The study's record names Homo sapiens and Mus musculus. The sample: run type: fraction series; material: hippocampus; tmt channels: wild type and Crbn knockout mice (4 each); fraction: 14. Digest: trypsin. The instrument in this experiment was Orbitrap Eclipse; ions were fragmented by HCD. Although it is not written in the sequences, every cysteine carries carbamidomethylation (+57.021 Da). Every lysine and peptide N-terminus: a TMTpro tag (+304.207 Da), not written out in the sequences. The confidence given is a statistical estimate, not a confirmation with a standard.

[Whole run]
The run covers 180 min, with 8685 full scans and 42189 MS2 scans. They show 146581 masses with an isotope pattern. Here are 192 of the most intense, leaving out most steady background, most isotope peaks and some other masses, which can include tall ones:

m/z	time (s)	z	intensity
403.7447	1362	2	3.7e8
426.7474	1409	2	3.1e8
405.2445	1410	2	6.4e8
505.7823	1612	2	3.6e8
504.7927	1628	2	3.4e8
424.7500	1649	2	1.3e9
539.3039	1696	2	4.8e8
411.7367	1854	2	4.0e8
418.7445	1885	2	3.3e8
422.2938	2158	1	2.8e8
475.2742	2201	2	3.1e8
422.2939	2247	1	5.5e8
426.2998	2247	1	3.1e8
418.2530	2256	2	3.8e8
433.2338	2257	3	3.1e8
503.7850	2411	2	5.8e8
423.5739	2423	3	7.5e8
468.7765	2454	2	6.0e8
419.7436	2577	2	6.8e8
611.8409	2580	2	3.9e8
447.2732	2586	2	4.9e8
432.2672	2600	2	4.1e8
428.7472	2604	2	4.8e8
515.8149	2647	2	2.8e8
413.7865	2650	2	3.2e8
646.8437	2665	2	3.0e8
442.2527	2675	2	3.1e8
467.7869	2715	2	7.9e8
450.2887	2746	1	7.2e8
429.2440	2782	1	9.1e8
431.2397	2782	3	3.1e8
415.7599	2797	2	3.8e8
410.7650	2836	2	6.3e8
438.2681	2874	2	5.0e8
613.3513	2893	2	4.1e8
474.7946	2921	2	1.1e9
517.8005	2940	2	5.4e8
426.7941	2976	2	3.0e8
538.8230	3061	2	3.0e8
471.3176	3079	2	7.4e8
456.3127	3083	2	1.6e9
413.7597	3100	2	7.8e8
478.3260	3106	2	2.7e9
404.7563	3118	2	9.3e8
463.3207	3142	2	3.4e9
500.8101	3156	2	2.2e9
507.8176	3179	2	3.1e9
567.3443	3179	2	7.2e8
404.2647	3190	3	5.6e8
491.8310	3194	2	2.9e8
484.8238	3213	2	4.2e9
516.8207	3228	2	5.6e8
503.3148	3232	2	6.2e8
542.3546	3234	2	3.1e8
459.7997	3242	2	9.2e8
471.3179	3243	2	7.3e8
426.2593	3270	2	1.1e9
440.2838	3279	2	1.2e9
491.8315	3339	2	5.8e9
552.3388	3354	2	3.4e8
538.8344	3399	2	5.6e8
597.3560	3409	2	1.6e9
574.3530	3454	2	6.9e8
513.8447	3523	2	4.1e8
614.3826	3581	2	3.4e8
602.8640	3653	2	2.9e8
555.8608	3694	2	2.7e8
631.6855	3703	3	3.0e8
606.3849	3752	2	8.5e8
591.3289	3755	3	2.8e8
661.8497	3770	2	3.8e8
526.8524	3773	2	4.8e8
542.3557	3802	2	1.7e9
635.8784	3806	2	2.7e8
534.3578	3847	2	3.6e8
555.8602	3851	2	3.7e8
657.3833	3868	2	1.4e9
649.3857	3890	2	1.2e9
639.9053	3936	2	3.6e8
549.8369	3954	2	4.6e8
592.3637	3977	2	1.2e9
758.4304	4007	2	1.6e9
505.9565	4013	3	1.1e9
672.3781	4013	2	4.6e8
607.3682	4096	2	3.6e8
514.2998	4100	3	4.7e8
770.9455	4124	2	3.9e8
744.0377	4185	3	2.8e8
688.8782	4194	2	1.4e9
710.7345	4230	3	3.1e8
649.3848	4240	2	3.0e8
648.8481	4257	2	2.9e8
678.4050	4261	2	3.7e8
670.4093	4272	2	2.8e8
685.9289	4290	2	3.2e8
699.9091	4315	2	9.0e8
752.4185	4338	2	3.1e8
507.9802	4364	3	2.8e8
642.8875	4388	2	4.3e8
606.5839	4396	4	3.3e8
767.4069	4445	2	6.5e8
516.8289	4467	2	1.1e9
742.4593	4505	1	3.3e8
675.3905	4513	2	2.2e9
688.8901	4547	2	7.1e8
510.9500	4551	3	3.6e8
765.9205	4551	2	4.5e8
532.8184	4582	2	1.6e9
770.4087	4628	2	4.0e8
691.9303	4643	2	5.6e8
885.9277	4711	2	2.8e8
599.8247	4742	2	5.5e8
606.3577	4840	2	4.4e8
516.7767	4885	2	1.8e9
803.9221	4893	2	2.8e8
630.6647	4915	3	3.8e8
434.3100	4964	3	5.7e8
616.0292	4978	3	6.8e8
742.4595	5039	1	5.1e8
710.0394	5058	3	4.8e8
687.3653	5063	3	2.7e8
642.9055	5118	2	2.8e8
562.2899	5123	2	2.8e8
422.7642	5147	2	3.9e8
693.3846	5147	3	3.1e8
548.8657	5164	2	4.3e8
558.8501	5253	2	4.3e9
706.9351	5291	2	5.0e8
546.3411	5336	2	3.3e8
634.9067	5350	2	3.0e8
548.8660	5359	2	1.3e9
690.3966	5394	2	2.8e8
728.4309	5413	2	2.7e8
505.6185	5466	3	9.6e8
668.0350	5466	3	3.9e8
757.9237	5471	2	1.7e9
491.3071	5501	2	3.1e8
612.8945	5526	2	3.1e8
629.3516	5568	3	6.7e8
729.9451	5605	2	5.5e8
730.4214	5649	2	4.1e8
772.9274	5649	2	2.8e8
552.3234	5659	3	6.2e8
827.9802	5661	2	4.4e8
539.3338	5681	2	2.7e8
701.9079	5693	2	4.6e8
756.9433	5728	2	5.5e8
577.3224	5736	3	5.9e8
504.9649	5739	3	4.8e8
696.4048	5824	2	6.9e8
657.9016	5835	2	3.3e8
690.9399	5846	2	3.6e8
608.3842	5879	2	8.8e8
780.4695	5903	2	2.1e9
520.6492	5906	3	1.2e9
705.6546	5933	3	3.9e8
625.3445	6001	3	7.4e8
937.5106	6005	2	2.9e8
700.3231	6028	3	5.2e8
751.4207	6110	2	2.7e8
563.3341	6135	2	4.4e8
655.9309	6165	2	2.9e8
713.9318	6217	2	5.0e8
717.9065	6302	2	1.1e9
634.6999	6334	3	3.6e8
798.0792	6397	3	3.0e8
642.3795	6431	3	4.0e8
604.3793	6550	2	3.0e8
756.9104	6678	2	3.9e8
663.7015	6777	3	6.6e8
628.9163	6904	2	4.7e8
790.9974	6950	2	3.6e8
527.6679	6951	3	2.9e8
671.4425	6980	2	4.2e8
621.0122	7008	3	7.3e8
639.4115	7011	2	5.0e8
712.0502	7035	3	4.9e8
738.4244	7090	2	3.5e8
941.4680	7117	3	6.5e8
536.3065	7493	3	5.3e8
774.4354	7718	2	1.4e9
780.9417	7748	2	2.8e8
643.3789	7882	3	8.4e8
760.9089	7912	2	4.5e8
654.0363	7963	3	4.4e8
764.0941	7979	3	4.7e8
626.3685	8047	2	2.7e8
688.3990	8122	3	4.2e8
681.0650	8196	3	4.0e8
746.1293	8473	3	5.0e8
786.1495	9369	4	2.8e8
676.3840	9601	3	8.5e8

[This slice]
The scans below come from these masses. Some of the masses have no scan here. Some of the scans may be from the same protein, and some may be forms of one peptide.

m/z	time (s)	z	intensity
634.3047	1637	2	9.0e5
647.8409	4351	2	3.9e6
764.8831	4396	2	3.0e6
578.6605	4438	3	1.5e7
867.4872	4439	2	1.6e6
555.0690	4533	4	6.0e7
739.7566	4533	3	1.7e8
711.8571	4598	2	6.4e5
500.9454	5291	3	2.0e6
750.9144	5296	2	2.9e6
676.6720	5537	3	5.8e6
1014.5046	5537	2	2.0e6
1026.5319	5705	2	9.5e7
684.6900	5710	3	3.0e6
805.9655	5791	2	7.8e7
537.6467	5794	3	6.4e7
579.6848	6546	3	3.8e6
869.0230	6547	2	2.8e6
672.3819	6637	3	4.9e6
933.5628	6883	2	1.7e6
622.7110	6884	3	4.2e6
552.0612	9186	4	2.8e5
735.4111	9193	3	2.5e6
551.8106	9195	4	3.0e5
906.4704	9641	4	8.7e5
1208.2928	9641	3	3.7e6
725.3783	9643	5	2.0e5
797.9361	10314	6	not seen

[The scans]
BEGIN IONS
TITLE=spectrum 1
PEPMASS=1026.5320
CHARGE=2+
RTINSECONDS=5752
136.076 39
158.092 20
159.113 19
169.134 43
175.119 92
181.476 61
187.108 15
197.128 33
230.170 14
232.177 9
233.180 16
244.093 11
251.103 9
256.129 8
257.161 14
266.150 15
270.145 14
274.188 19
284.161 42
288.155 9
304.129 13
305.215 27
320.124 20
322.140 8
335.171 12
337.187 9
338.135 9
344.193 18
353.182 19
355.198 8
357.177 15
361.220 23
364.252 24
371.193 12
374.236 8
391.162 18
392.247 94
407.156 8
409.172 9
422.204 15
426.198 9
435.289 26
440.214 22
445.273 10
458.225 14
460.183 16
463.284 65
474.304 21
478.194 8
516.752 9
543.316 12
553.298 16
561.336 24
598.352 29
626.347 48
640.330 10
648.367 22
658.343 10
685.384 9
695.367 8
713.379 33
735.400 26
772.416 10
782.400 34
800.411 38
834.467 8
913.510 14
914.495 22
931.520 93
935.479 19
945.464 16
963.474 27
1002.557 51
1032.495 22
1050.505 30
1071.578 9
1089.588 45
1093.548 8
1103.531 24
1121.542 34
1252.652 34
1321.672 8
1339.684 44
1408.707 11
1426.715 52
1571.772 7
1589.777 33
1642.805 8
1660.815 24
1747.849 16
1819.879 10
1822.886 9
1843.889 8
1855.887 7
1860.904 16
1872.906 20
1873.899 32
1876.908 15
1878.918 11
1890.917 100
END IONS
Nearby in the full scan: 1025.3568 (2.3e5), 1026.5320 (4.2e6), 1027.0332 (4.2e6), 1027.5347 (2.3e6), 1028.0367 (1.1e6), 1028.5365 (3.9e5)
Peaks accounted for: 175.119 (y1 +R); 274.188 (y2 +V); 361.220 (y3 +S); 474.304 (y4 +L); 561.336 (y5 +S); 648.367 (y6 +S); 735.400 (y7 +S); 834.467 (y8 +V); 931.520 (y9 +P); 1002.557 (y10 +A); 1089.588 (y11 +S); 1252.652 (y12 +Y); 1339.684 (y13 +S); 1426.715 (y14 +S); 1589.777 (y15 +Y); 1660.815 (y16 +A); 392.247 (b1 +S); 463.284 (b2 +A); 626.347 (b3 +Y); 713.379 (b4 +S); 800.411 (b5 +S); 963.474 (b6 +Y); 1050.505 (b7 +S); 1121.542 (b8 +A); 158.092 (y1-17); 257.161 (y2-17); 344.193 (y3-17); 913.510 (y9-18); 914.495 (y9-17); 1071.578 (y11-18); 1321.672 (y13-18); 1408.707 (y14-18); 1571.772 (y15-18); 1642.805 (y16-18); 445.273 (b2-18); 695.367 (b4-18); 782.400 (b5-18); 945.464 (b6-18); 1032.495 (b7-18); 1103.531 (b8-18); 364.252 (a1); 435.289 (a2); 598.352 (a3); 685.384 (a4); 772.416 (a5); 935.479 (a6); 1093.548 (a8); 159.113 (VS-28 internal); 169.134 (PV-28 internal); 187.108 (VS internal); 197.128 (PV internal); 251.103 (YS internal); 256.129 (SAP internal); 266.150 (PVS-18 internal); 270.145 (SSL-18 internal); 284.161 (PVS internal); 288.155 (SSL internal); 304.129 (AYS-18 internal); 320.124 (YSS-18 internal); 322.140 (AYS internal); 338.135 (YSS internal); 355.198 (SAPV internal); 371.193 (PVSS internal); 409.172 (AYSS internal); 458.225 (PVSSS internal); 136.076 (Y immonium); 305.215 (cleaved tag)
Candidate: SAYSSYSAPVSSSLSVR
Estimated probability: 99%
Protein: Neurofilament light polypeptide (Nefl, P08551)

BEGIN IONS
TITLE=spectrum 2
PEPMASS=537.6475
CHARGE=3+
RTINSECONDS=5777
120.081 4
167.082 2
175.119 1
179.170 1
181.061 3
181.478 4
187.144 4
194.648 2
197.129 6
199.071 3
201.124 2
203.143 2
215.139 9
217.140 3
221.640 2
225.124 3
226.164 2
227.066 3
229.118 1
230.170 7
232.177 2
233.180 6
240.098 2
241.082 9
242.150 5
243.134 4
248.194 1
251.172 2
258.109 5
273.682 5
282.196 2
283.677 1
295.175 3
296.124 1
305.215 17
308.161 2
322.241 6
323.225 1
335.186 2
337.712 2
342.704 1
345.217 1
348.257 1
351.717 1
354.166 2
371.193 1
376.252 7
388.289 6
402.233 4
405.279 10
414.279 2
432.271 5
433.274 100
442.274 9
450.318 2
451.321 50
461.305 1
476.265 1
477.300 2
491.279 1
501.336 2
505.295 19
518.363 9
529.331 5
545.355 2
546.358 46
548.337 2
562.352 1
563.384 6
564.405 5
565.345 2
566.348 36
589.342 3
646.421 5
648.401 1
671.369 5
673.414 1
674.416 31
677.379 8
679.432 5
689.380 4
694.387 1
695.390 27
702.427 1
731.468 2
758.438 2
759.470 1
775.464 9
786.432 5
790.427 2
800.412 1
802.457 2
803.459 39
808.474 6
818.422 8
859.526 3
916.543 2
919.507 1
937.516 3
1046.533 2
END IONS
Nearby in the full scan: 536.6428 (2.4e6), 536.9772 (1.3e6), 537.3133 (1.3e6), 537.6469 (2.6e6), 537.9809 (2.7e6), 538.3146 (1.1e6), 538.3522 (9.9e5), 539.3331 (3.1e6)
Peaks accounted for: 451.321 (y1 +K); 226.164 (y1^2); 566.348 (y2 +D); 283.677 (y2^2); 695.390 (y3 +E); 808.474 (y4 +L); 937.516 (y5 +E); 433.274 (b1 +Q); 546.358 (b2 +L); 674.416 (b3 +Q); 803.459 (b4 +E); 916.543 (b5 +L); 548.337 (y2-18); 677.379 (y3-18); 919.507 (y5-18); 529.331 (b2-17); 786.432 (b4-17); 405.279 (a1); 518.363 (a2); 646.421 (a3); 775.464 (a4); 215.139 (EL-28 internal); 225.124 (EL-18 internal); 240.098 (QE-18 internal); 242.150 (LQ internal); 243.134 (EL internal); 258.109 (QE internal); 371.193 (LQE internal); 305.215 (cleaved tag)
Candidate: QLQELEDK
Estimated probability: 99%
Protein: Neurofilament light polypeptide (Nefl, P08551)

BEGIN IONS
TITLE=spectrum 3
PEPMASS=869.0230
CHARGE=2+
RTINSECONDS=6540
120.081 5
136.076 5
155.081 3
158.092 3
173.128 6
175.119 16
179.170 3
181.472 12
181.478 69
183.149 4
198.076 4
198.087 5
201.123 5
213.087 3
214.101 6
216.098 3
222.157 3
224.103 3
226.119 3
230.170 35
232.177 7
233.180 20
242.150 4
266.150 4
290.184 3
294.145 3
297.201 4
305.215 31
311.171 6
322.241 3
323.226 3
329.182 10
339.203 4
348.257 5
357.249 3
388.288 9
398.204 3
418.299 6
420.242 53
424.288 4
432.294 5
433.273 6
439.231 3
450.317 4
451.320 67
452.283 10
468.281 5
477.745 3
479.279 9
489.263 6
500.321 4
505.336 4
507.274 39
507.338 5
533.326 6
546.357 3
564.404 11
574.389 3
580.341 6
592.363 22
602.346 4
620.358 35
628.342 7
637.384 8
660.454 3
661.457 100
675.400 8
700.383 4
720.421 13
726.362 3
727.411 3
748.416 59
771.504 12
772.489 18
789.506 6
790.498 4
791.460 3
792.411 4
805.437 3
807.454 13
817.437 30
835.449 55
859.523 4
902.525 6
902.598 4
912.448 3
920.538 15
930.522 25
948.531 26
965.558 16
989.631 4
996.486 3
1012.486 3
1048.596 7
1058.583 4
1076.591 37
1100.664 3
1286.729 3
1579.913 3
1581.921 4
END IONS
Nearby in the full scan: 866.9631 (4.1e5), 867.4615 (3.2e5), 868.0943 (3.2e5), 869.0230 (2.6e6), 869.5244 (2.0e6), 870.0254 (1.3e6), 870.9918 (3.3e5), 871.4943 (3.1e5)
Peaks accounted for: 451.320 (y1 +K); 564.404 (y2 +L); 661.457 (y3 +P); 902.598 (y5 +LQ); 989.631 (y6 +S); 420.242 (b1 +D); 507.274 (b2 +S); 620.358 (b3 +L); 748.416 (b4 +Q); 835.449 (b5 +S); 948.531 (b6 +L); 1076.591 (b7 +Q); 1286.729 (b9 +PL); 771.504 (y4-18); 772.489 (y4-17); 1100.664 (y7-17); 489.263 (b2-18); 602.346 (b3-18); 817.437 (b5-18); 930.522 (b6-18); 1058.583 (b7-18); 479.279 (a2); 592.363 (a3); 720.421 (a4); 807.454 (a5); 920.538 (a6); 1048.596 (a7); 173.128 (SL-28 internal); 198.087 (QS-18 internal); 201.123 (SL internal); 216.098 (QS internal); 226.119 (QP internal); 242.150 (LQ internal); 311.171 (SLQ-18 internal); 329.182 (SLQ internal); 339.203 (LQP internal); 452.283 (LQPL internal); 305.215 (cleaved tag)
Candidate: DSLQSLQPLK
Estimated probability: 99%
Protein: Signal-induced proliferation-associated 1-like protein 3 (Sipa1l3, G3X9J0)

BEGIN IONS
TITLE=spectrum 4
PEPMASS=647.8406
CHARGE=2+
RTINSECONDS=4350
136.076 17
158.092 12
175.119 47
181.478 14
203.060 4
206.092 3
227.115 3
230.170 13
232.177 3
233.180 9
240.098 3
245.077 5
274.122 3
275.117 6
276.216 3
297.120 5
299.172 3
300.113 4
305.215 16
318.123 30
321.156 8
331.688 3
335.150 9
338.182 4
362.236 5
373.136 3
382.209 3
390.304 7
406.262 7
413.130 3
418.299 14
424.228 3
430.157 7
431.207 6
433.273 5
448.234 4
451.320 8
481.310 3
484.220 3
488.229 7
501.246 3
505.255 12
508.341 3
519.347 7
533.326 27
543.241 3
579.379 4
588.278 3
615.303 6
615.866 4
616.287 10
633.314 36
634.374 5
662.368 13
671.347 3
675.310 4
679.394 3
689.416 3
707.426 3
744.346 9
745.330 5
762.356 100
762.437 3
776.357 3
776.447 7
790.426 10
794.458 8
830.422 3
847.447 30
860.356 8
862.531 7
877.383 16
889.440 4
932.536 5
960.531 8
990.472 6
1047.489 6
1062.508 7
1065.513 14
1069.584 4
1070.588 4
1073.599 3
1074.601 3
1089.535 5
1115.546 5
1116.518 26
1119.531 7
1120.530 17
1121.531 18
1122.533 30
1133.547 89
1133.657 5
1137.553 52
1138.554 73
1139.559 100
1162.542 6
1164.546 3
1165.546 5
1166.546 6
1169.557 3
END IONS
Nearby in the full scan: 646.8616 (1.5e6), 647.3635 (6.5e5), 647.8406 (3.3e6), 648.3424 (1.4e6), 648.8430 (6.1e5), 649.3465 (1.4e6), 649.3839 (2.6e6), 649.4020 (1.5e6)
Peaks accounted for: 175.119 (y1 +R); 335.150 (y2 +C); 448.234 (y3 +L); 505.255 (y4 +G); 633.314 (y5 +Q); 762.356 (y6 +E); 877.383 (y7 +D); 418.299 (b1 +L); 533.326 (b2 +D); 662.368 (b3 +E); 790.426 (b4 +Q); 847.447 (b5 +G); 960.531 (b6 +L); 158.092 (y1-17); 318.123 (y2-17); 431.207 (y3-17); 488.229 (y4-17); 616.287 (y5-17); 744.346 (y6-18); 745.330 (y6-17); 860.356 (y7-17); 830.422 (b5-17); 390.304 (a1); 634.374 (a3); 932.536 (a6); 299.172 (QGL internal); 373.136 (DEQ internal); 430.157 (DEQG internal); 305.215 (cleaved tag)
Candidate: LDEQGLCR
Estimated probability: 99%
Protein: Signal-induced proliferation-associated 1-like protein 3 (Sipa1l3, G3X9J0)
Probably co-isolated: TITSSYYR/2 at m/z 647.85, with 338.182 (y2); 501.246 (y3); 519.347 (b2); 588.278 (y4); 675.310 (y5); 707.426 (b4); 776.357 (y6); 794.458 (b5); 889.440 (y7)

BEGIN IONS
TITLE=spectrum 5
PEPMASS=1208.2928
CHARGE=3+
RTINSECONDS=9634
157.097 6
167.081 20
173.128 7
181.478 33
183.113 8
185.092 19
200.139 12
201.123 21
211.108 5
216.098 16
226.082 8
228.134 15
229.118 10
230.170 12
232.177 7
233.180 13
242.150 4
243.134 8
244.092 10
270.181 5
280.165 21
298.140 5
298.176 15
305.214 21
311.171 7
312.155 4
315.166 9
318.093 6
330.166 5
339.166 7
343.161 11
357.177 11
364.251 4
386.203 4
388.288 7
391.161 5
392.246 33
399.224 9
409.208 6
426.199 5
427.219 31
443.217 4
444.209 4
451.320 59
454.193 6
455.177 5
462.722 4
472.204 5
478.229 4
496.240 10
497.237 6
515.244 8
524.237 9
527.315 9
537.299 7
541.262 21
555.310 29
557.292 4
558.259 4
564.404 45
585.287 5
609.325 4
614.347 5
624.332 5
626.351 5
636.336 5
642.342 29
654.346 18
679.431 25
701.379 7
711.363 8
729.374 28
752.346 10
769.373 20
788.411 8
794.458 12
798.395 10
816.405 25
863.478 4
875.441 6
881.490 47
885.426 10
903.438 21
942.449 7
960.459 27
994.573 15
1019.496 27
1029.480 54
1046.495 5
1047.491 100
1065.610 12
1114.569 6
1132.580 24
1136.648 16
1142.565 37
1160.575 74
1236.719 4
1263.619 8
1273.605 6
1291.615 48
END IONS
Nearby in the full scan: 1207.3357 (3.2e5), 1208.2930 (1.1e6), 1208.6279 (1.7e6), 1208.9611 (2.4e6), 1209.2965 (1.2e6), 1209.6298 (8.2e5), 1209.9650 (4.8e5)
Peaks accounted for: 451.320 (y1 +K); 564.404 (y2 +L); 679.431 (y3 +D); 794.458 (y4 +N[+0.9840]); 881.490 (y5 +S); 994.573 (y6 +I); 1065.610 (y7 +A); 1136.648 (y8 +A); 392.246 (b1 +S); 555.310 (b2 +Y); 642.342 (b3 +S); 729.374 (b4 +S); 816.405 (b5 +S); 903.438 (b6 +S); 960.459 (b7 +G); 1047.491 (b8 +S); 1160.575 (b9 +L); 1291.615 (b10 +M); 863.478 (y5-18); 537.299 (b2-18); 624.332 (b3-18); 711.363 (b4-18); 798.395 (b5-18); 885.426 (b6-18); 942.449 (b7-18); 1029.480 (b8-18); 1142.565 (b9-18); 1273.605 (b10-18); 364.251 (a1); 527.315 (a2); 614.347 (a3); 701.379 (a4); 788.411 (a5); 875.441 (a6); 1019.496 (a8); 1132.580 (a9); 1263.619 (a10); 157.097 (PS-28 internal); 167.081 (PS-18 internal); 173.128 (SL-28 internal); 183.113 (SL-18 internal); 185.092 (PS internal); 200.139 (NL-28 internal); 201.123 (SL internal); 216.098 (SQ internal); 226.082 (EN-18 internal); 228.134 (NL internal); 229.118 (LD internal); 242.150 (VAA internal); 243.134 (LE internal); 244.092 (EN internal); 280.165 (PSL-18 internal); 298.176 (PSL internal); 312.155 (SLE-18 internal); 315.166 (SQV internal); 318.093 (SN[+0.9840]D internal); 330.166 (SLE internal); 339.166 (LEN-18 internal); 343.161 (NLD internal); 357.177 (LEN internal); 386.203 (SQVA internal); 427.219 (PSLE internal); 444.209 (SLEN internal); 472.204 (ENLD internal); 541.262 (PSLEN internal); 654.346 (PSLENL internal); 305.214 (cleaved tag)
Candidate: SYSSSSGSLMPSLENLDLSQVAAISN[+0.9840]DLK
Estimated probability: 99%
Protein: Neurofilament light polypeptide (Nefl, P08551)

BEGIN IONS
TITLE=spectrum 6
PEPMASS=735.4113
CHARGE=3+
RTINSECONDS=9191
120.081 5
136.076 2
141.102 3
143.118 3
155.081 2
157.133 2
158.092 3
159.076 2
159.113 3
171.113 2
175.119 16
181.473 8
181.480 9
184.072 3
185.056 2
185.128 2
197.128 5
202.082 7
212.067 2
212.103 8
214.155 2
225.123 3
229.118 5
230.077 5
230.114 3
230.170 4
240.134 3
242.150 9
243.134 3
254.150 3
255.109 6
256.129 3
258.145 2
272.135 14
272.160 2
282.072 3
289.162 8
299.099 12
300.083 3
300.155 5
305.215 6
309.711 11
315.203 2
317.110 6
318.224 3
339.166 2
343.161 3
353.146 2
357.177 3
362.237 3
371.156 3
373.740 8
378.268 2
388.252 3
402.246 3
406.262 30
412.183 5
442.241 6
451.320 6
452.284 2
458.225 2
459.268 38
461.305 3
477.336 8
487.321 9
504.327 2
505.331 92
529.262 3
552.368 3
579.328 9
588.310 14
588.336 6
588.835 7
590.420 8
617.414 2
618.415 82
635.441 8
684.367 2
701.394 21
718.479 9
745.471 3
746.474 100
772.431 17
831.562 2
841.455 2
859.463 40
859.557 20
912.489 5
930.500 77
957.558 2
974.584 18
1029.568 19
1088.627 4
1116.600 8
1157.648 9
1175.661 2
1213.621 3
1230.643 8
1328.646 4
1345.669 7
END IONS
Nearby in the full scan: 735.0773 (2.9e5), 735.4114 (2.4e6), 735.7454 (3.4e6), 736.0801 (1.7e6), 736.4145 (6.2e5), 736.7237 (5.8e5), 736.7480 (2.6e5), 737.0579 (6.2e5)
Peaks accounted for: 175.119 (y1 +R); 289.162 (y2 +N); 402.246 (y3 +I); 459.268 (y4 +G); 588.310 (y5 +E); 701.394 (y6 +L); 772.431 (y7 +A); 859.463 (y8 +S); 930.500 (y9 +A); 1029.568 (y10 +V); 1116.600 (y11 +S); 1230.643 (y12 +N); 1345.669 (y13 +D); 406.262 (b1 +T); 505.331 (b2 +V); 618.415 (b3 +L); 746.474 (b4 +Q); 859.557 (b5 +I); 974.584 (b6 +D); 1088.627 (b7 +N); 1175.661 (b8 +S); 158.092 (y1-17); 272.135 (y2-17); 442.241 (y4-17); 684.367 (y6-17); 841.455 (y8-18); 912.489 (y9-18); 1213.621 (y12-17); 1328.646 (y13-17); 487.321 (b2-18); 957.558 (b6-17); 1157.648 (b8-18); 378.268 (a1); 477.336 (a2); 590.420 (a3); 718.479 (a4); 831.562 (a5); 143.118 (VA-28 internal); 157.133 (AL-28 internal); 159.076 (AS internal); 171.113 (VA internal); 184.072 (NS-18 internal); 185.128 (AL internal); 202.082 (NS internal); 212.103 (ASA-18 internal); 214.155 (LQ-28 internal); 225.123 (LE-18 internal); 229.118 (ID internal); 230.077 (DN internal); 230.114 (ASA internal); 240.134 (SVA-18 internal); 242.150 (LQ internal); 243.134 (LE internal); 254.150 (SAL-18 internal); 258.145 (SVA internal); 272.160 (SAL internal); 299.099 (DNS-18 internal); 300.155 (LEG internal); 317.110 (DNS internal); 343.161 (IDN internal); 357.177 (QID internal); 305.215 (cleaved tag)
Candidate: TVLQIDNSVASALEGINR
Estimated probability: 99%
Protein: Mitochondrial import receptor subunit TOM34 (Tomm34, Q9CYG7)

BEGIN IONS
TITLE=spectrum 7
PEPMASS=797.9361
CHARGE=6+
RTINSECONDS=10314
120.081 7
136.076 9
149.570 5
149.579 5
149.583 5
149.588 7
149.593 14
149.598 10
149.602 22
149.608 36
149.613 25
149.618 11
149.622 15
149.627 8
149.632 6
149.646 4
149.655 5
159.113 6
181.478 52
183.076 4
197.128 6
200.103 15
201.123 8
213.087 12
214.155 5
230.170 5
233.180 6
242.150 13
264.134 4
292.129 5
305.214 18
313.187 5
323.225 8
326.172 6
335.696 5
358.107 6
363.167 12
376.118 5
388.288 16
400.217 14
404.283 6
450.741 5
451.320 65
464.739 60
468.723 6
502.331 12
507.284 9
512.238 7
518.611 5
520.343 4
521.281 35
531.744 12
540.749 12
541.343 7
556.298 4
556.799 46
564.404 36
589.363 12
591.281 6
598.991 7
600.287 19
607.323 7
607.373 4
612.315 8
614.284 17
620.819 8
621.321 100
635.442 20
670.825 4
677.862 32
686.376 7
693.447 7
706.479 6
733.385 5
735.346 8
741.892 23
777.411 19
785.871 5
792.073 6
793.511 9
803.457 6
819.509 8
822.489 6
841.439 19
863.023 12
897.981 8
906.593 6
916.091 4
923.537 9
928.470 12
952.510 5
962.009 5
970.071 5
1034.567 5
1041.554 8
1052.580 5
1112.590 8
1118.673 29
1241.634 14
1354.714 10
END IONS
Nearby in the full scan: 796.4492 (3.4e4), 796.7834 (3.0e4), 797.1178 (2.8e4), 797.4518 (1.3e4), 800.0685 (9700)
Peaks accounted for: 451.320 (y1 +K); 564.404 (y2 +L); 635.442 (y3 +A); 706.479 (y4 +A); 793.511 (y5 +S); 906.593 (y6 +L); 1118.673 (y8 +PD); 819.509 (y10^2 +SK); 863.023 (y11^2 +S); 970.071 (y13^2 +DV); 1034.567 (y23^3); 686.376 (y32^6); 404.283 (b1 +V); 541.343 (b2 +H); 335.696 (b3^2 +E); 400.217 (b4^2 +E); 928.470 (b5 +E); 464.739 (b5^2); 1041.554 (b6 +I); 521.281 (b6^2); 1112.590 (b7 +A); 556.799 (b7^2); 1241.634 (b8 +E); 621.321 (b8^2); 1354.714 (b9 +L); 677.862 (b9^2); 741.892 (b10^2 +Q); 777.411 (b11^2 +A); 841.439 (b12^2 +Q); 897.981 (b13^2 +I); 962.009 (b14^2 +Q); 612.315 (b8-18^2); 733.385 (b10-17^2); 200.103 (QA internal); 201.123 (IS internal); 213.087 (PD internal); 214.155 (LQ-28 internal); 242.150 (LQ internal); 264.134 (QY-28 internal); 292.129 (QY internal); 313.187 (LQA internal); 326.172 (PDL internal); 358.107 (EMD-18 internal); 363.167 (QYA internal); 376.118 (EMD internal); 502.331 (SK-18 internal); 520.343 (SK internal); 589.363 (SSK-18 internal); 607.373 (SSK internal); 136.076 (Y immonium); 305.214 (cleaved tag)
Candidate: VHEEEIAELQAQIQYAQISVEMDVSSKPDLSAALK
Estimated probability: 99%
Protein: Neurofilament light polypeptide (Nefl, P08551)

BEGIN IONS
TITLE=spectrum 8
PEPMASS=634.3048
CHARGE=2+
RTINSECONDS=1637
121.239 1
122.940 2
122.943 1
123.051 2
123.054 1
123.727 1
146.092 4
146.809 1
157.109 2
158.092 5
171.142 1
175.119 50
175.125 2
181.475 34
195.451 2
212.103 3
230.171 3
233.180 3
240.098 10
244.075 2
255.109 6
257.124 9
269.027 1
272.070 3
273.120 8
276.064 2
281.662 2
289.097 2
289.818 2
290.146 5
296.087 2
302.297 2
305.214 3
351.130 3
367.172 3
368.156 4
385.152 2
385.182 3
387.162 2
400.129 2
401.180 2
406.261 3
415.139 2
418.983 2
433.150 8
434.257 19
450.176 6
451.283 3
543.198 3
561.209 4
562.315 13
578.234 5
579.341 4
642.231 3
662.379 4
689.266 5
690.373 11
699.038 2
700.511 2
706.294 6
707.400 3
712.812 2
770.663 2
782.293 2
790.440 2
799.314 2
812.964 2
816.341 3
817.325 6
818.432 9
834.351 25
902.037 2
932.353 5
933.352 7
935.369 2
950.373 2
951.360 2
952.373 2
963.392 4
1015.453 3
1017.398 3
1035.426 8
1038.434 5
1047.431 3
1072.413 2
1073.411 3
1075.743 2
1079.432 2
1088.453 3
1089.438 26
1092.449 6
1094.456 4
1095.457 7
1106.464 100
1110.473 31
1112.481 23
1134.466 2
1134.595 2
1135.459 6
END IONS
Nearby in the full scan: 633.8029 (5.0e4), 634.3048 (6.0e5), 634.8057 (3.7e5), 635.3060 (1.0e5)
Peaks accounted for: 175.119 (y1 +R); 290.146 (y2 +D); 450.176 (y3 +C); 578.234 (y4 +Q); 706.294 (y5 +Q); 834.351 (y6 +Q); 434.257 (b1 +E); 562.315 (b2 +Q); 690.373 (b3 +Q); 818.432 (b4 +Q); 157.109 (y1-18); 158.092 (y1-17); 273.120 (y2-17); 433.150 (y3-17); 561.209 (y4-17); 689.266 (y5-17); 816.341 (y6-18); 817.325 (y6-17); 406.261 (a1); 662.379 (a3); 790.440 (a4); 385.182 (QQQ internal); 305.214 (cleaved tag)
Candidate: EQQQCDR
Estimated probability: 99%
Protein: Alpha-ketoglutarate-dependent dioxygenase alkB homolog 3 (Alkbh3, Q8K1E6)

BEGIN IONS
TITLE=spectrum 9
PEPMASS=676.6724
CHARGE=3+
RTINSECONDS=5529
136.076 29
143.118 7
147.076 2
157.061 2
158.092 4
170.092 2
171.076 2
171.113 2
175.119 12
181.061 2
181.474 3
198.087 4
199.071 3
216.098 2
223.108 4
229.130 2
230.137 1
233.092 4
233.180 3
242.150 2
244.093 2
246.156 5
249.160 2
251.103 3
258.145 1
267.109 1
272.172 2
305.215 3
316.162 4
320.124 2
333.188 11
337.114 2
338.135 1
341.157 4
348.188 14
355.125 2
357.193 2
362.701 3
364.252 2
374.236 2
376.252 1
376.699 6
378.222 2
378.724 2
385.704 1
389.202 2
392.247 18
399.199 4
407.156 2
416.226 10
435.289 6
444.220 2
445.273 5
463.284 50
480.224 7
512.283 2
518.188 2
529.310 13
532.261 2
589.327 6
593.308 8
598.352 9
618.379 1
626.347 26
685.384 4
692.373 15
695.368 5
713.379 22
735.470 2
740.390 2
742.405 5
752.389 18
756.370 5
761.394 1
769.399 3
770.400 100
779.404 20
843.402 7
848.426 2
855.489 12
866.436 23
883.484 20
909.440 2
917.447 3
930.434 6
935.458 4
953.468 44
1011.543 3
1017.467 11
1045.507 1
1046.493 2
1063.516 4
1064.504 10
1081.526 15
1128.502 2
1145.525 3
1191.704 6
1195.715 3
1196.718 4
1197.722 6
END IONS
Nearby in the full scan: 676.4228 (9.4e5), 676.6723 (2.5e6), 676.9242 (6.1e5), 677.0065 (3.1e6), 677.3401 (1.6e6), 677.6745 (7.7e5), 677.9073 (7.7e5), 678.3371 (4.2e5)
Peaks accounted for: 175.119 (y1 +R); 246.156 (y2 +A); 333.188 (y3 +S); 480.224 (y4 +M[+15.9949]); 593.308 (y5 +L); 756.370 (y6 +Y); 843.402 (y7 +S); 930.434 (y8 +S); 1017.467 (y9 +S); 1145.525 (y10 +Q); 392.247 (b1 +S); 463.284 (b2 +A); 626.347 (b3 +Y); 713.379 (b4 +S); 770.400 (b5 +G); 883.484 (b6 +L); 1011.543 (b7 +Q); 158.092 (y1-17); 229.130 (y2-17); 316.162 (y3-17); 416.226 (y4-64); 529.310 (y5-64); 692.373 (y6-64); 779.404 (y7-64); 866.436 (y8-64); 953.468 (y9-64); 1081.526 (y10-64); 1128.502 (y10-17); 445.273 (b2-18); 695.368 (b4-18); 752.389 (b5-18); 364.252 (a1); 435.289 (a2); 598.352 (a3); 685.384 (a4); 742.405 (a5); 855.489 (a6); 143.118 (GL-28 internal); 171.113 (GL internal); 198.087 (QS-18 internal); 216.098 (QS internal); 223.108 (YS-28 internal); 233.092 (YS-18 internal); 242.150 (LQ internal); 251.103 (YS internal); 258.145 (SGL internal); 320.124 (SSY-18 internal); 338.135 (SSY internal); 136.076 (Y immonium); 305.215 (cleaved tag)
Candidate: SAYSGLQSSSYLM[+15.9949]SAR
Estimated probability: 99%
Protein: Neurofilament light polypeptide (Nefl, P08551)

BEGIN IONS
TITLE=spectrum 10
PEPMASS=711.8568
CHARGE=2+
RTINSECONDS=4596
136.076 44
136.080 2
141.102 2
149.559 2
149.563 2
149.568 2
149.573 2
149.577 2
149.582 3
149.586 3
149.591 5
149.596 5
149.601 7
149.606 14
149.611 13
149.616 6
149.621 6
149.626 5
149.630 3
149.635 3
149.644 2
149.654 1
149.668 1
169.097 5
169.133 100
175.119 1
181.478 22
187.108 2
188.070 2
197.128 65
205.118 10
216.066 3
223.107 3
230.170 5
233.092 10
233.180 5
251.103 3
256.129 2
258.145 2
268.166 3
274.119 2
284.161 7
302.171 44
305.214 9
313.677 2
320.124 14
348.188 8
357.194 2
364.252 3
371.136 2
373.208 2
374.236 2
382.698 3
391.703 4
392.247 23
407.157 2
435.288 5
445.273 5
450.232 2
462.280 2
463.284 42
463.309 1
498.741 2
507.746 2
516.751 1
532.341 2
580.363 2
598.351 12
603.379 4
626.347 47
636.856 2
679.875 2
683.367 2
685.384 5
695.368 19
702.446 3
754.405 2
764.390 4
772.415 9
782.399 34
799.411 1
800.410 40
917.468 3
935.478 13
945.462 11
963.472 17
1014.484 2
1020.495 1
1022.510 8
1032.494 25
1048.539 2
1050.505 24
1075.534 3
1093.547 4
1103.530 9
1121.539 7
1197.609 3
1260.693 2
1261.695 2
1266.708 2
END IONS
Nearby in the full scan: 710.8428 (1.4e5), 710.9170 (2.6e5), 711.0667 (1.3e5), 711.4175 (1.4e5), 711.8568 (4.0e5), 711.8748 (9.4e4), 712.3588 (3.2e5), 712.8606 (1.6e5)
Relative to scan 1, this peptide measures about 629.35 Da lighter. Recurring here: that scan's b1, b2, b3, b5, b6, b7 and b8. Shifted by that mass: scan 1's y8 to 205.118 (y2 here), y9 to 302.171 (y3 here), y10 to 373.208 (y4 here).
Peaks accounted for: 205.118 (y2 +VS); 302.171 (y3 +P); 373.208 (y4 +A); 392.247 (b1 +S); 463.284 (b2 +A); 626.347 (b3 +Y); 800.410 (b5 +SS); 963.472 (b6 +Y); 1050.505 (b7 +S); 1121.539 (b8 +A); 187.108 (y2-18); 284.161 (y3-18); 445.273 (b2-18); 695.368 (b4-18); 782.399 (b5-18); 945.462 (b6-18); 1032.494 (b7-18); 1103.530 (b8-18); 364.252 (a1); 435.288 (a2); 598.351 (a3); 772.415 (a5); 935.478 (a6); 1022.510 (a7); 1093.547 (a8); 141.102 (AP-28 internal); 169.097 (AP internal); 169.133 (PV-28 internal); 197.128 (PV internal); 223.107 (YS-28 internal); 233.092 (YS-18 internal); 251.103 (YS internal); 256.129 (SAP internal); 268.166 (APV internal); 136.076 (Y immonium); 305.214 (cleaved tag)
Candidate: SAYSSYSAPVS
Estimated probability: 99%
Protein: Neurofilament light polypeptide (Nefl, P08551)

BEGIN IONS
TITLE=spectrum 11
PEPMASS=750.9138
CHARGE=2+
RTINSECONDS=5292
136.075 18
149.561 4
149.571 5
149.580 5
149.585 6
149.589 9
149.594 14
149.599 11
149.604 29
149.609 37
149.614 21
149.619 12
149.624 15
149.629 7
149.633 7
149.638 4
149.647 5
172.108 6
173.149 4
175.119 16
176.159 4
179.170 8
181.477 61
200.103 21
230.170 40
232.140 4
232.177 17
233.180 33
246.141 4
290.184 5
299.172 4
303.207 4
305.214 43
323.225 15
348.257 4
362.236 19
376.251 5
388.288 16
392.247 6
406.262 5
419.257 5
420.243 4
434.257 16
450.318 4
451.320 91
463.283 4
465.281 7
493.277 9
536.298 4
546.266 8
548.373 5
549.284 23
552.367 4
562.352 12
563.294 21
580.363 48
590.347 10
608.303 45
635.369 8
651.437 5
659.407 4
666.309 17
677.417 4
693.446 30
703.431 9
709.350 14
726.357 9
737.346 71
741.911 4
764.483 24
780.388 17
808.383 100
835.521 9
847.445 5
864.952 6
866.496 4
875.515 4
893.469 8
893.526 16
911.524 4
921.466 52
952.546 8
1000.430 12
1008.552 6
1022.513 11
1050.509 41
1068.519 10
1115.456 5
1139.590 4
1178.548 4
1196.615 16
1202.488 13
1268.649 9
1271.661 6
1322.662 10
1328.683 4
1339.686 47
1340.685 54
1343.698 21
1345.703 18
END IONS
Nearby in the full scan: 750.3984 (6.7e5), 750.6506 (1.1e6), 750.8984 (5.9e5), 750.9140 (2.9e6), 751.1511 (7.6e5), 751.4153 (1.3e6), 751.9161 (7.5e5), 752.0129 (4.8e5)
Peaks accounted for: 451.320 (y1 +K); 580.363 (y2 +E); 693.446 (y3 +L); 764.483 (y4 +A); 893.526 (y5 +E); 1008.552 (y6 +N[+0.9840]); 1139.590 (y7 +M); 362.236 (b1 +G); 493.277 (b2 +M); 608.303 (b3 +N[+0.9840]); 737.346 (b4 +E); 808.383 (b5 +A); 921.466 (b6 +L); 1050.509 (b7 +E); 562.352 (y2-18); 875.515 (y5-18); 465.281 (a2); 709.350 (a4); 780.388 (a5); 893.469 (a6); 1022.513 (a7); 741.911 (precursor-18^2); 305.214 (cleaved tag)
Candidate: GMN[+0.9840]EALEK
Estimated probability: 99%
Protein: Neurofilament light polypeptide (Nefl, P08551)

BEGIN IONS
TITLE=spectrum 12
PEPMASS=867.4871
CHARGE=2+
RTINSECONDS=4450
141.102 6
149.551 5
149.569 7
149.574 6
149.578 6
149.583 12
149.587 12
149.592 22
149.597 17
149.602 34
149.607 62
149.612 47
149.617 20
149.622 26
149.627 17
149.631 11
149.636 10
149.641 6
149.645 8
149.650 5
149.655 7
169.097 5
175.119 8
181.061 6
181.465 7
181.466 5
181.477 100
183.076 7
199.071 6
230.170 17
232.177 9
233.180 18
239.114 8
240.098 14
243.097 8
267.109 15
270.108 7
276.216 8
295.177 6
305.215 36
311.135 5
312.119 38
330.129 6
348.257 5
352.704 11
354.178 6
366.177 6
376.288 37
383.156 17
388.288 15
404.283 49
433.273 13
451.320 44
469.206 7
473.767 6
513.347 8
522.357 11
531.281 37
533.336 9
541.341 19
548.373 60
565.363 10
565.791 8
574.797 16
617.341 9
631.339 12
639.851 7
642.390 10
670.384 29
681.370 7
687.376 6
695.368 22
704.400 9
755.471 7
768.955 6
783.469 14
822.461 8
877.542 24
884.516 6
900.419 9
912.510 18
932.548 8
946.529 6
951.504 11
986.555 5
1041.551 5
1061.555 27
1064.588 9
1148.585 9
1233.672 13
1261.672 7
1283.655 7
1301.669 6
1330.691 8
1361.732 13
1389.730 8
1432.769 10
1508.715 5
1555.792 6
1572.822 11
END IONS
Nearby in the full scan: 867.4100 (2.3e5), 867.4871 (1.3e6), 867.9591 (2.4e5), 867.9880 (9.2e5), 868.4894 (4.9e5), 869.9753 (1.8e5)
Peaks accounted for: 451.320 (y1 +K); 565.363 (y2 +N); 822.461 (y4 +Q[+0.9840]Q); 951.504 (y5 +E); 1064.588 (y6 +L); 1330.691 (y8 +HE); 404.283 (b1 +V); 541.341 (b2 +H); 670.384 (b3 +E); 783.469 (b4 +L); 912.510 (b5 +E); 1041.551 (b6 +Q[+0.9840]); 1283.655 (b8 +QN); 376.288 (a1); 513.347 (a2); 642.390 (a3); 755.471 (a4); 884.516 (a5); 305.215 (cleaved tag)
Candidate: VHELEQ[+0.9840]QNK
Estimated probability: 90%
Competing matches: VHELEQQ[+0.9840]NK (10%)
Positional isomers that this scan does not fully resolve.
Protein: Neurofilament light polypeptide (Nefl, P08551)

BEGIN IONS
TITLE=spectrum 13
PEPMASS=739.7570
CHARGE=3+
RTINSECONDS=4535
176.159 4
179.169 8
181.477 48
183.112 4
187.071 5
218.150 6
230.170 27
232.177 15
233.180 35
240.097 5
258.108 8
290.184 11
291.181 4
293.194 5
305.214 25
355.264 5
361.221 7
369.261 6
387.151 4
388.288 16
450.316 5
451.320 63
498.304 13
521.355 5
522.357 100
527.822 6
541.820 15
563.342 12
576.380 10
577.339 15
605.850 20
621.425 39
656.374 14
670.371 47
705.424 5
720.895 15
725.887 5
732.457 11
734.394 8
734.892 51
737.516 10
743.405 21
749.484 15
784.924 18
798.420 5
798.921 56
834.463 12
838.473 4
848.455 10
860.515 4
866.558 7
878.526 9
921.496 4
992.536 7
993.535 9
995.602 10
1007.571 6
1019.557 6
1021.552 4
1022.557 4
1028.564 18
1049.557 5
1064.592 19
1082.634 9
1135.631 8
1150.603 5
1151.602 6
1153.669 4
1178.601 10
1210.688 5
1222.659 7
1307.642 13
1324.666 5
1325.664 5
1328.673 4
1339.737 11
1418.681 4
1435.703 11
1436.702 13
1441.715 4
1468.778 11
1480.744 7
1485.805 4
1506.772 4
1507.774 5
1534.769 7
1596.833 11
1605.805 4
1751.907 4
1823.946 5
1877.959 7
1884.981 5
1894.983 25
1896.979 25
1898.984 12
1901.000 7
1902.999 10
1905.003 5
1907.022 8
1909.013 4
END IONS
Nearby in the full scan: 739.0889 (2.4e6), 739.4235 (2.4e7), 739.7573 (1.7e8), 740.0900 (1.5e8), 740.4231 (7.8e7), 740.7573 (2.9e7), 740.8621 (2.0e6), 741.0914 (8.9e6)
Peaks accounted for: 451.320 (y1 +K); 522.357 (y2 +A); 621.425 (y3 +V); 749.484 (y4 +Q); 878.526 (y5 +E); 1007.571 (y6 +E); 1064.592 (y7 +G); 1135.631 (y8 +A); 1222.659 (y9 +S); 1480.744 (y11 +EE); 737.516 (b1 +K); 369.261 (b1^2); 866.558 (b2 +E); 995.602 (b3 +E); 498.304 (b3^2); 1082.634 (b4 +S); 541.820 (b4^2); 1153.669 (b5 +A); 577.339 (b5^2); 1210.688 (b6 +G); 605.850 (b6^2); 1339.737 (b7 +E); 670.371 (b7^2); 1468.778 (b8 +E); 734.892 (b8^2); 1596.833 (b9 +Q); 798.921 (b9^2); 848.455 (b10^2 +V); 732.457 (y4-17); 860.515 (y5-18); 725.887 (b8-18^2); 187.071 (GE internal); 240.097 (EQ-18 internal); 258.108 (EQ internal); 387.151 (EEQ internal); 305.214 (cleaved tag)
Candidate: KEESAGEEQVAK
Estimated probability: 99%
Protein: Neurofilament light polypeptide (Nefl, P08551)

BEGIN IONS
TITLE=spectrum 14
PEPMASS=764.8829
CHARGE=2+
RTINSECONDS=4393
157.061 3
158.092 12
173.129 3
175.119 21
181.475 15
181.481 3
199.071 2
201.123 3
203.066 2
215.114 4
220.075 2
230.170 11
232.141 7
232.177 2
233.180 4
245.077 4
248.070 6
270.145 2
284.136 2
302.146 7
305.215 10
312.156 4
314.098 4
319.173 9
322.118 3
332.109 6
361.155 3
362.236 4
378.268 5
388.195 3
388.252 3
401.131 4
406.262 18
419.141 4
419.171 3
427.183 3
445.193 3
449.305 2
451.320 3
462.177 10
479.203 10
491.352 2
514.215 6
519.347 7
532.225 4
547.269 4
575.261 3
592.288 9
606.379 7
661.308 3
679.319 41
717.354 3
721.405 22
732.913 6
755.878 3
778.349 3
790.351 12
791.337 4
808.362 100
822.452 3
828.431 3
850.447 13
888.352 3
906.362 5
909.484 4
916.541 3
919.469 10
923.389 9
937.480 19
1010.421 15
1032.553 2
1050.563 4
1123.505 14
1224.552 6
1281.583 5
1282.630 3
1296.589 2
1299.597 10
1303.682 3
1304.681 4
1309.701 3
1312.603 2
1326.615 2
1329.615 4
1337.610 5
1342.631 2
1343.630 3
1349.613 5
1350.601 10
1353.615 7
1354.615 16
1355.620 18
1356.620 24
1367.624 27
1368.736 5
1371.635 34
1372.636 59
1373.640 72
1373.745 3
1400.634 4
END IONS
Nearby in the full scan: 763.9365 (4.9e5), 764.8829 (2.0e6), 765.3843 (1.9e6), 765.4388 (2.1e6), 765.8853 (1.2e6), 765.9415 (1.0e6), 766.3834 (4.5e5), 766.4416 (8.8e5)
Peaks accounted for: 175.119 (y1 +R); 232.141 (y2 +G); 319.173 (y3 +S); 479.203 (y4 +C); 592.288 (y5 +L); 679.319 (y6 +S); 808.362 (y7 +E); 923.389 (y8 +D); 1010.421 (y9 +S); 1123.505 (y10 +L); 406.262 (b1 +T); 519.347 (b2 +L); 606.379 (b3 +S); 721.405 (b4 +D); 850.447 (b5 +E); 937.480 (b6 +S); 1050.563 (b7 +L); 158.092 (y1-17); 215.114 (y2-17); 302.146 (y3-17); 462.177 (y4-17); 575.261 (y5-17); 661.308 (y6-18); 790.351 (y7-18); 791.337 (y7-17); 906.362 (y8-17); 919.469 (b6-18); 1032.553 (b7-18); 378.268 (a1); 491.352 (a2); 822.452 (a5); 909.484 (a6); 755.878 (precursor-18^2); 173.129 (LS-28 internal); 201.123 (LS internal); 203.066 (SD internal); 220.075 (CS-28 internal); 245.077 (DE internal); 248.070 (CS internal); 314.098 (SDE-18 internal); 332.109 (SDE internal); 361.155 (SLC internal); 419.141 (SDES internal); 445.193 (LSDE internal); 305.215 (cleaved tag)
Candidate: TLSDESLCSGR
Estimated probability: 99%
Protein: Signal-induced proliferation-associated 1-like protein 3 (Sipa1l3, G3X9J0)

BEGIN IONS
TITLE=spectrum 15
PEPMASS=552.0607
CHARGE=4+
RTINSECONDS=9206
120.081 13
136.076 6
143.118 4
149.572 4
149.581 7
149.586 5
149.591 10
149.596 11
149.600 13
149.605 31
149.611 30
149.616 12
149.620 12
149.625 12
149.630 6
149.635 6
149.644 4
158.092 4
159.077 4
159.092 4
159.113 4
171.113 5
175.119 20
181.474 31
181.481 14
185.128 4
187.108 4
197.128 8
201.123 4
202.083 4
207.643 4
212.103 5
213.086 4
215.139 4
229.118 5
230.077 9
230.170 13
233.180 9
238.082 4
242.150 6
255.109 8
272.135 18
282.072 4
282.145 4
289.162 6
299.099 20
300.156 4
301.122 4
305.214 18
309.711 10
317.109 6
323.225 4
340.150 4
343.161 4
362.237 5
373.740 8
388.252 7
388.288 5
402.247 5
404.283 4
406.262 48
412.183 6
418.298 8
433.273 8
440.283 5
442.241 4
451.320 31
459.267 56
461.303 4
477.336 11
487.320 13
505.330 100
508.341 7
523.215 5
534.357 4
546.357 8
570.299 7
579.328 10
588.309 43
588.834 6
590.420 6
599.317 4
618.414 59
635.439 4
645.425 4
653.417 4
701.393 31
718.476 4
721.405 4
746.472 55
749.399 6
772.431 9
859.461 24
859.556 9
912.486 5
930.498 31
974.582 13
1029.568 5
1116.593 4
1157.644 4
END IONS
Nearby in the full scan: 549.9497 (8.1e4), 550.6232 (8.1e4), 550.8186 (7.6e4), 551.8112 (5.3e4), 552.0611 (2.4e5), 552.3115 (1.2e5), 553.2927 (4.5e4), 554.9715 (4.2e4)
Peaks accounted for: 175.119 (y1 +R); 289.162 (y2 +N); 402.247 (y3 +I); 459.267 (y4 +G); 588.309 (y5 +E); 701.393 (y6 +L); 772.431 (y7 +A); 859.461 (y8 +S); 930.498 (y9 +A); 1029.568 (y10 +V); 1116.593 (y11 +S); 406.262 (b1 +T); 505.330 (b2 +V); 618.414 (b3 +L); 746.472 (b4 +Q); 859.556 (b5 +I); 974.582 (b6 +D); 158.092 (y1-17); 272.135 (y2-17); 442.241 (y4-17); 570.299 (y5-18); 912.486 (y9-18); 487.320 (b2-18); 1157.644 (b8-18); 477.336 (a2); 590.420 (a3); 718.476 (a4); 143.118 (VA-28 internal); 159.077 (AS internal); 159.113 (SV-28 internal); 171.113 (VA internal); 185.128 (AL internal); 187.108 (SV internal); 201.123 (ID-28 internal); 202.083 (NS internal); 229.118 (ID internal); 230.077 (DN internal); 242.150 (LQ internal); 282.145 (LEG-18 internal); 299.099 (DNS-18 internal); 300.156 (LEG internal); 317.109 (DNS internal); 343.161 (IDN internal); 305.214 (cleaved tag)
Candidate: TVLQIDNSVASALEGINR selected as M+1
Estimated probability: 99%
Protein: Mitochondrial import receptor subunit TOM34 (Tomm34, Q9CYG7)

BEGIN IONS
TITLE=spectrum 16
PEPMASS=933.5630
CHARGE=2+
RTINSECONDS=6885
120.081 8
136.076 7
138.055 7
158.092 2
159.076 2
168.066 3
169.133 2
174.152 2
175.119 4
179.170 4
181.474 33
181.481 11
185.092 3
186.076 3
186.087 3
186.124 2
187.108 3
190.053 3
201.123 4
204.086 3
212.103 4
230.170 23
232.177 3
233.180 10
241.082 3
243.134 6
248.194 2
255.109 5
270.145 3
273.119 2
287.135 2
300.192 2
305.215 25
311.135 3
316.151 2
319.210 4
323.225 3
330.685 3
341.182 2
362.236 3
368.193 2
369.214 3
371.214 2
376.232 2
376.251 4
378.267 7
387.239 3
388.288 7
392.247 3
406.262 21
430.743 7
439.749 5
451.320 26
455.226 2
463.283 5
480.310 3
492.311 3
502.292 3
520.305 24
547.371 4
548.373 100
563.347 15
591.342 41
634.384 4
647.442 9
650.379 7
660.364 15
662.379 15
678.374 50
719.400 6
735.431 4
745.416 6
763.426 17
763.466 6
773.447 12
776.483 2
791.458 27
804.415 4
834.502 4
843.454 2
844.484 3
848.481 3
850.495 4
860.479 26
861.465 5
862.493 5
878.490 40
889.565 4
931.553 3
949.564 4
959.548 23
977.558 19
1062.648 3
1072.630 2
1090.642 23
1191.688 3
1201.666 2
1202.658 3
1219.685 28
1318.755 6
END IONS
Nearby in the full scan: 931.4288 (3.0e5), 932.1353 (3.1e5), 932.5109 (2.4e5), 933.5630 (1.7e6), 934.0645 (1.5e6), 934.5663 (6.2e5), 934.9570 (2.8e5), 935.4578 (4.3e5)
Peaks accounted for: 451.320 (y1 +K); 548.373 (y2 +P); 647.442 (y3 +V); 776.483 (y4 +E); 889.565 (y5 +L); 406.262 (b1 +T); 520.305 (b2 +N); 591.342 (b3 +A); 678.374 (b4 +S); 791.458 (b5 +I); 878.490 (b6 +S); 977.558 (b7 +V); 1090.642 (b8 +L); 1219.685 (b9 +E); 1318.755 (b10 +V); 502.292 (b2-18); 660.364 (b4-18); 773.447 (b5-18); 860.479 (b6-18); 861.465 (b6-17); 959.548 (b7-18); 1072.630 (b8-18); 1201.666 (b9-18); 1202.658 (b9-17); 378.267 (a1); 492.311 (a2); 563.347 (a3); 650.379 (a4); 763.466 (a5); 850.495 (a6); 949.564 (a7); 1062.648 (a8); 1191.688 (a9); 158.092 (NA-28 internal); 159.076 (AS internal); 186.087 (NA internal); 187.108 (SV internal); 201.123 (SI internal); 243.134 (LE internal); 255.109 (NAS-18 internal); 273.119 (NAS internal); 300.192 (ISV internal); 305.215 (cleaved tag)
Candidate: TNASISVLEVPK
Estimated probability: 99%
Protein: Signal-induced proliferation-associated 1-like protein 3 (Sipa1l3, G3X9J0)

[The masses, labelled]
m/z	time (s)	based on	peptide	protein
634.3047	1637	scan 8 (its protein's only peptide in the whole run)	EQQQCDR	Alkbh3 (rests on one peptide)
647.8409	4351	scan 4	LDEQGLCR	Sipa1l3
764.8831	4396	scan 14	TLSDESLCSGR	Sipa1l3
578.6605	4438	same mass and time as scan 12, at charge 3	VHELEQ[+0.9840]QNK (site uncertain)	Nefl
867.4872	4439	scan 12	VHELEQ[+0.9840]QNK (site uncertain)	Nefl
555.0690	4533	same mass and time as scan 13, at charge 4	KEESAGEEQVAK	Nefl
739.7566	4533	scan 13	KEESAGEEQVAK	Nefl
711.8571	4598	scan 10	SAYSSYSAPVS	Nefl
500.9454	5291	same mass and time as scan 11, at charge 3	GMN[+0.9840]EALEK	Nefl
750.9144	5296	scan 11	GMN[+0.9840]EALEK	Nefl
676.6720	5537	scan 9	SAYSGLQSSSYLM[+15.9949]SAR	Nefl
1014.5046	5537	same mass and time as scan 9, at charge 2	SAYSGLQSSSYLM[+15.9949]SAR	Nefl
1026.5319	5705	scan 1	SAYSSYSAPVSSSLSVR	Nefl
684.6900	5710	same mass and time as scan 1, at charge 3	SAYSSYSAPVSSSLSVR	Nefl
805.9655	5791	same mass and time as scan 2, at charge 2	QLQELEDK	Nefl
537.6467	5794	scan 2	QLQELEDK	Nefl
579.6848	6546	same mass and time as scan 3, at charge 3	DSLQSLQPLK	Sipa1l3
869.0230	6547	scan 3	DSLQSLQPLK	Sipa1l3
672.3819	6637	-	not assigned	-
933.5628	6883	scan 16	TNASISVLEVPK	Sipa1l3
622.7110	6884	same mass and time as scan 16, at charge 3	TNASISVLEVPK	Sipa1l3
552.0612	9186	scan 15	TVLQIDNSVASALEGINR selected as M+1	Tomm34
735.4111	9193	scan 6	TVLQIDNSVASALEGINR	Tomm34
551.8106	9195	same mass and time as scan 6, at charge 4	TVLQIDNSVASALEGINR	Tomm34
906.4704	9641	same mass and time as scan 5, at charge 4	SYSSSSGSLMPSLENLDLSQVAAISN[+0.9840]DLK	Nefl
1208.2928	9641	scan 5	SYSSSSGSLMPSLENLDLSQVAAISN[+0.9840]DLK	Nefl
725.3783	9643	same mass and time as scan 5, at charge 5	SYSSSSGSLMPSLENLDLSQVAAISN[+0.9840]DLK	Nefl
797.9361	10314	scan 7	VHEEEIAELQAQIQYAQISVEMDVSSKPDLSAALK	Nefl

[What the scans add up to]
- Scans 1, 2, 5, 7, 9, 10, 11, 12 and 13: 9 peptides of Neurofilament light polypeptide (Nefl, P08551). These scans cover residues 38-54, 56-84, 108-116, 226-260, 325-340, 423-438 and 529-540 of its 543 residues.
- Scans 3, 4, 14 and 16: 4 peptides of Signal-induced proliferation-associated 1-like protein 3 (Sipa1l3, G3X9J0). These scans cover residues 262-271, 463-474, 608-615 and 1536-1546 of its 1776 residues.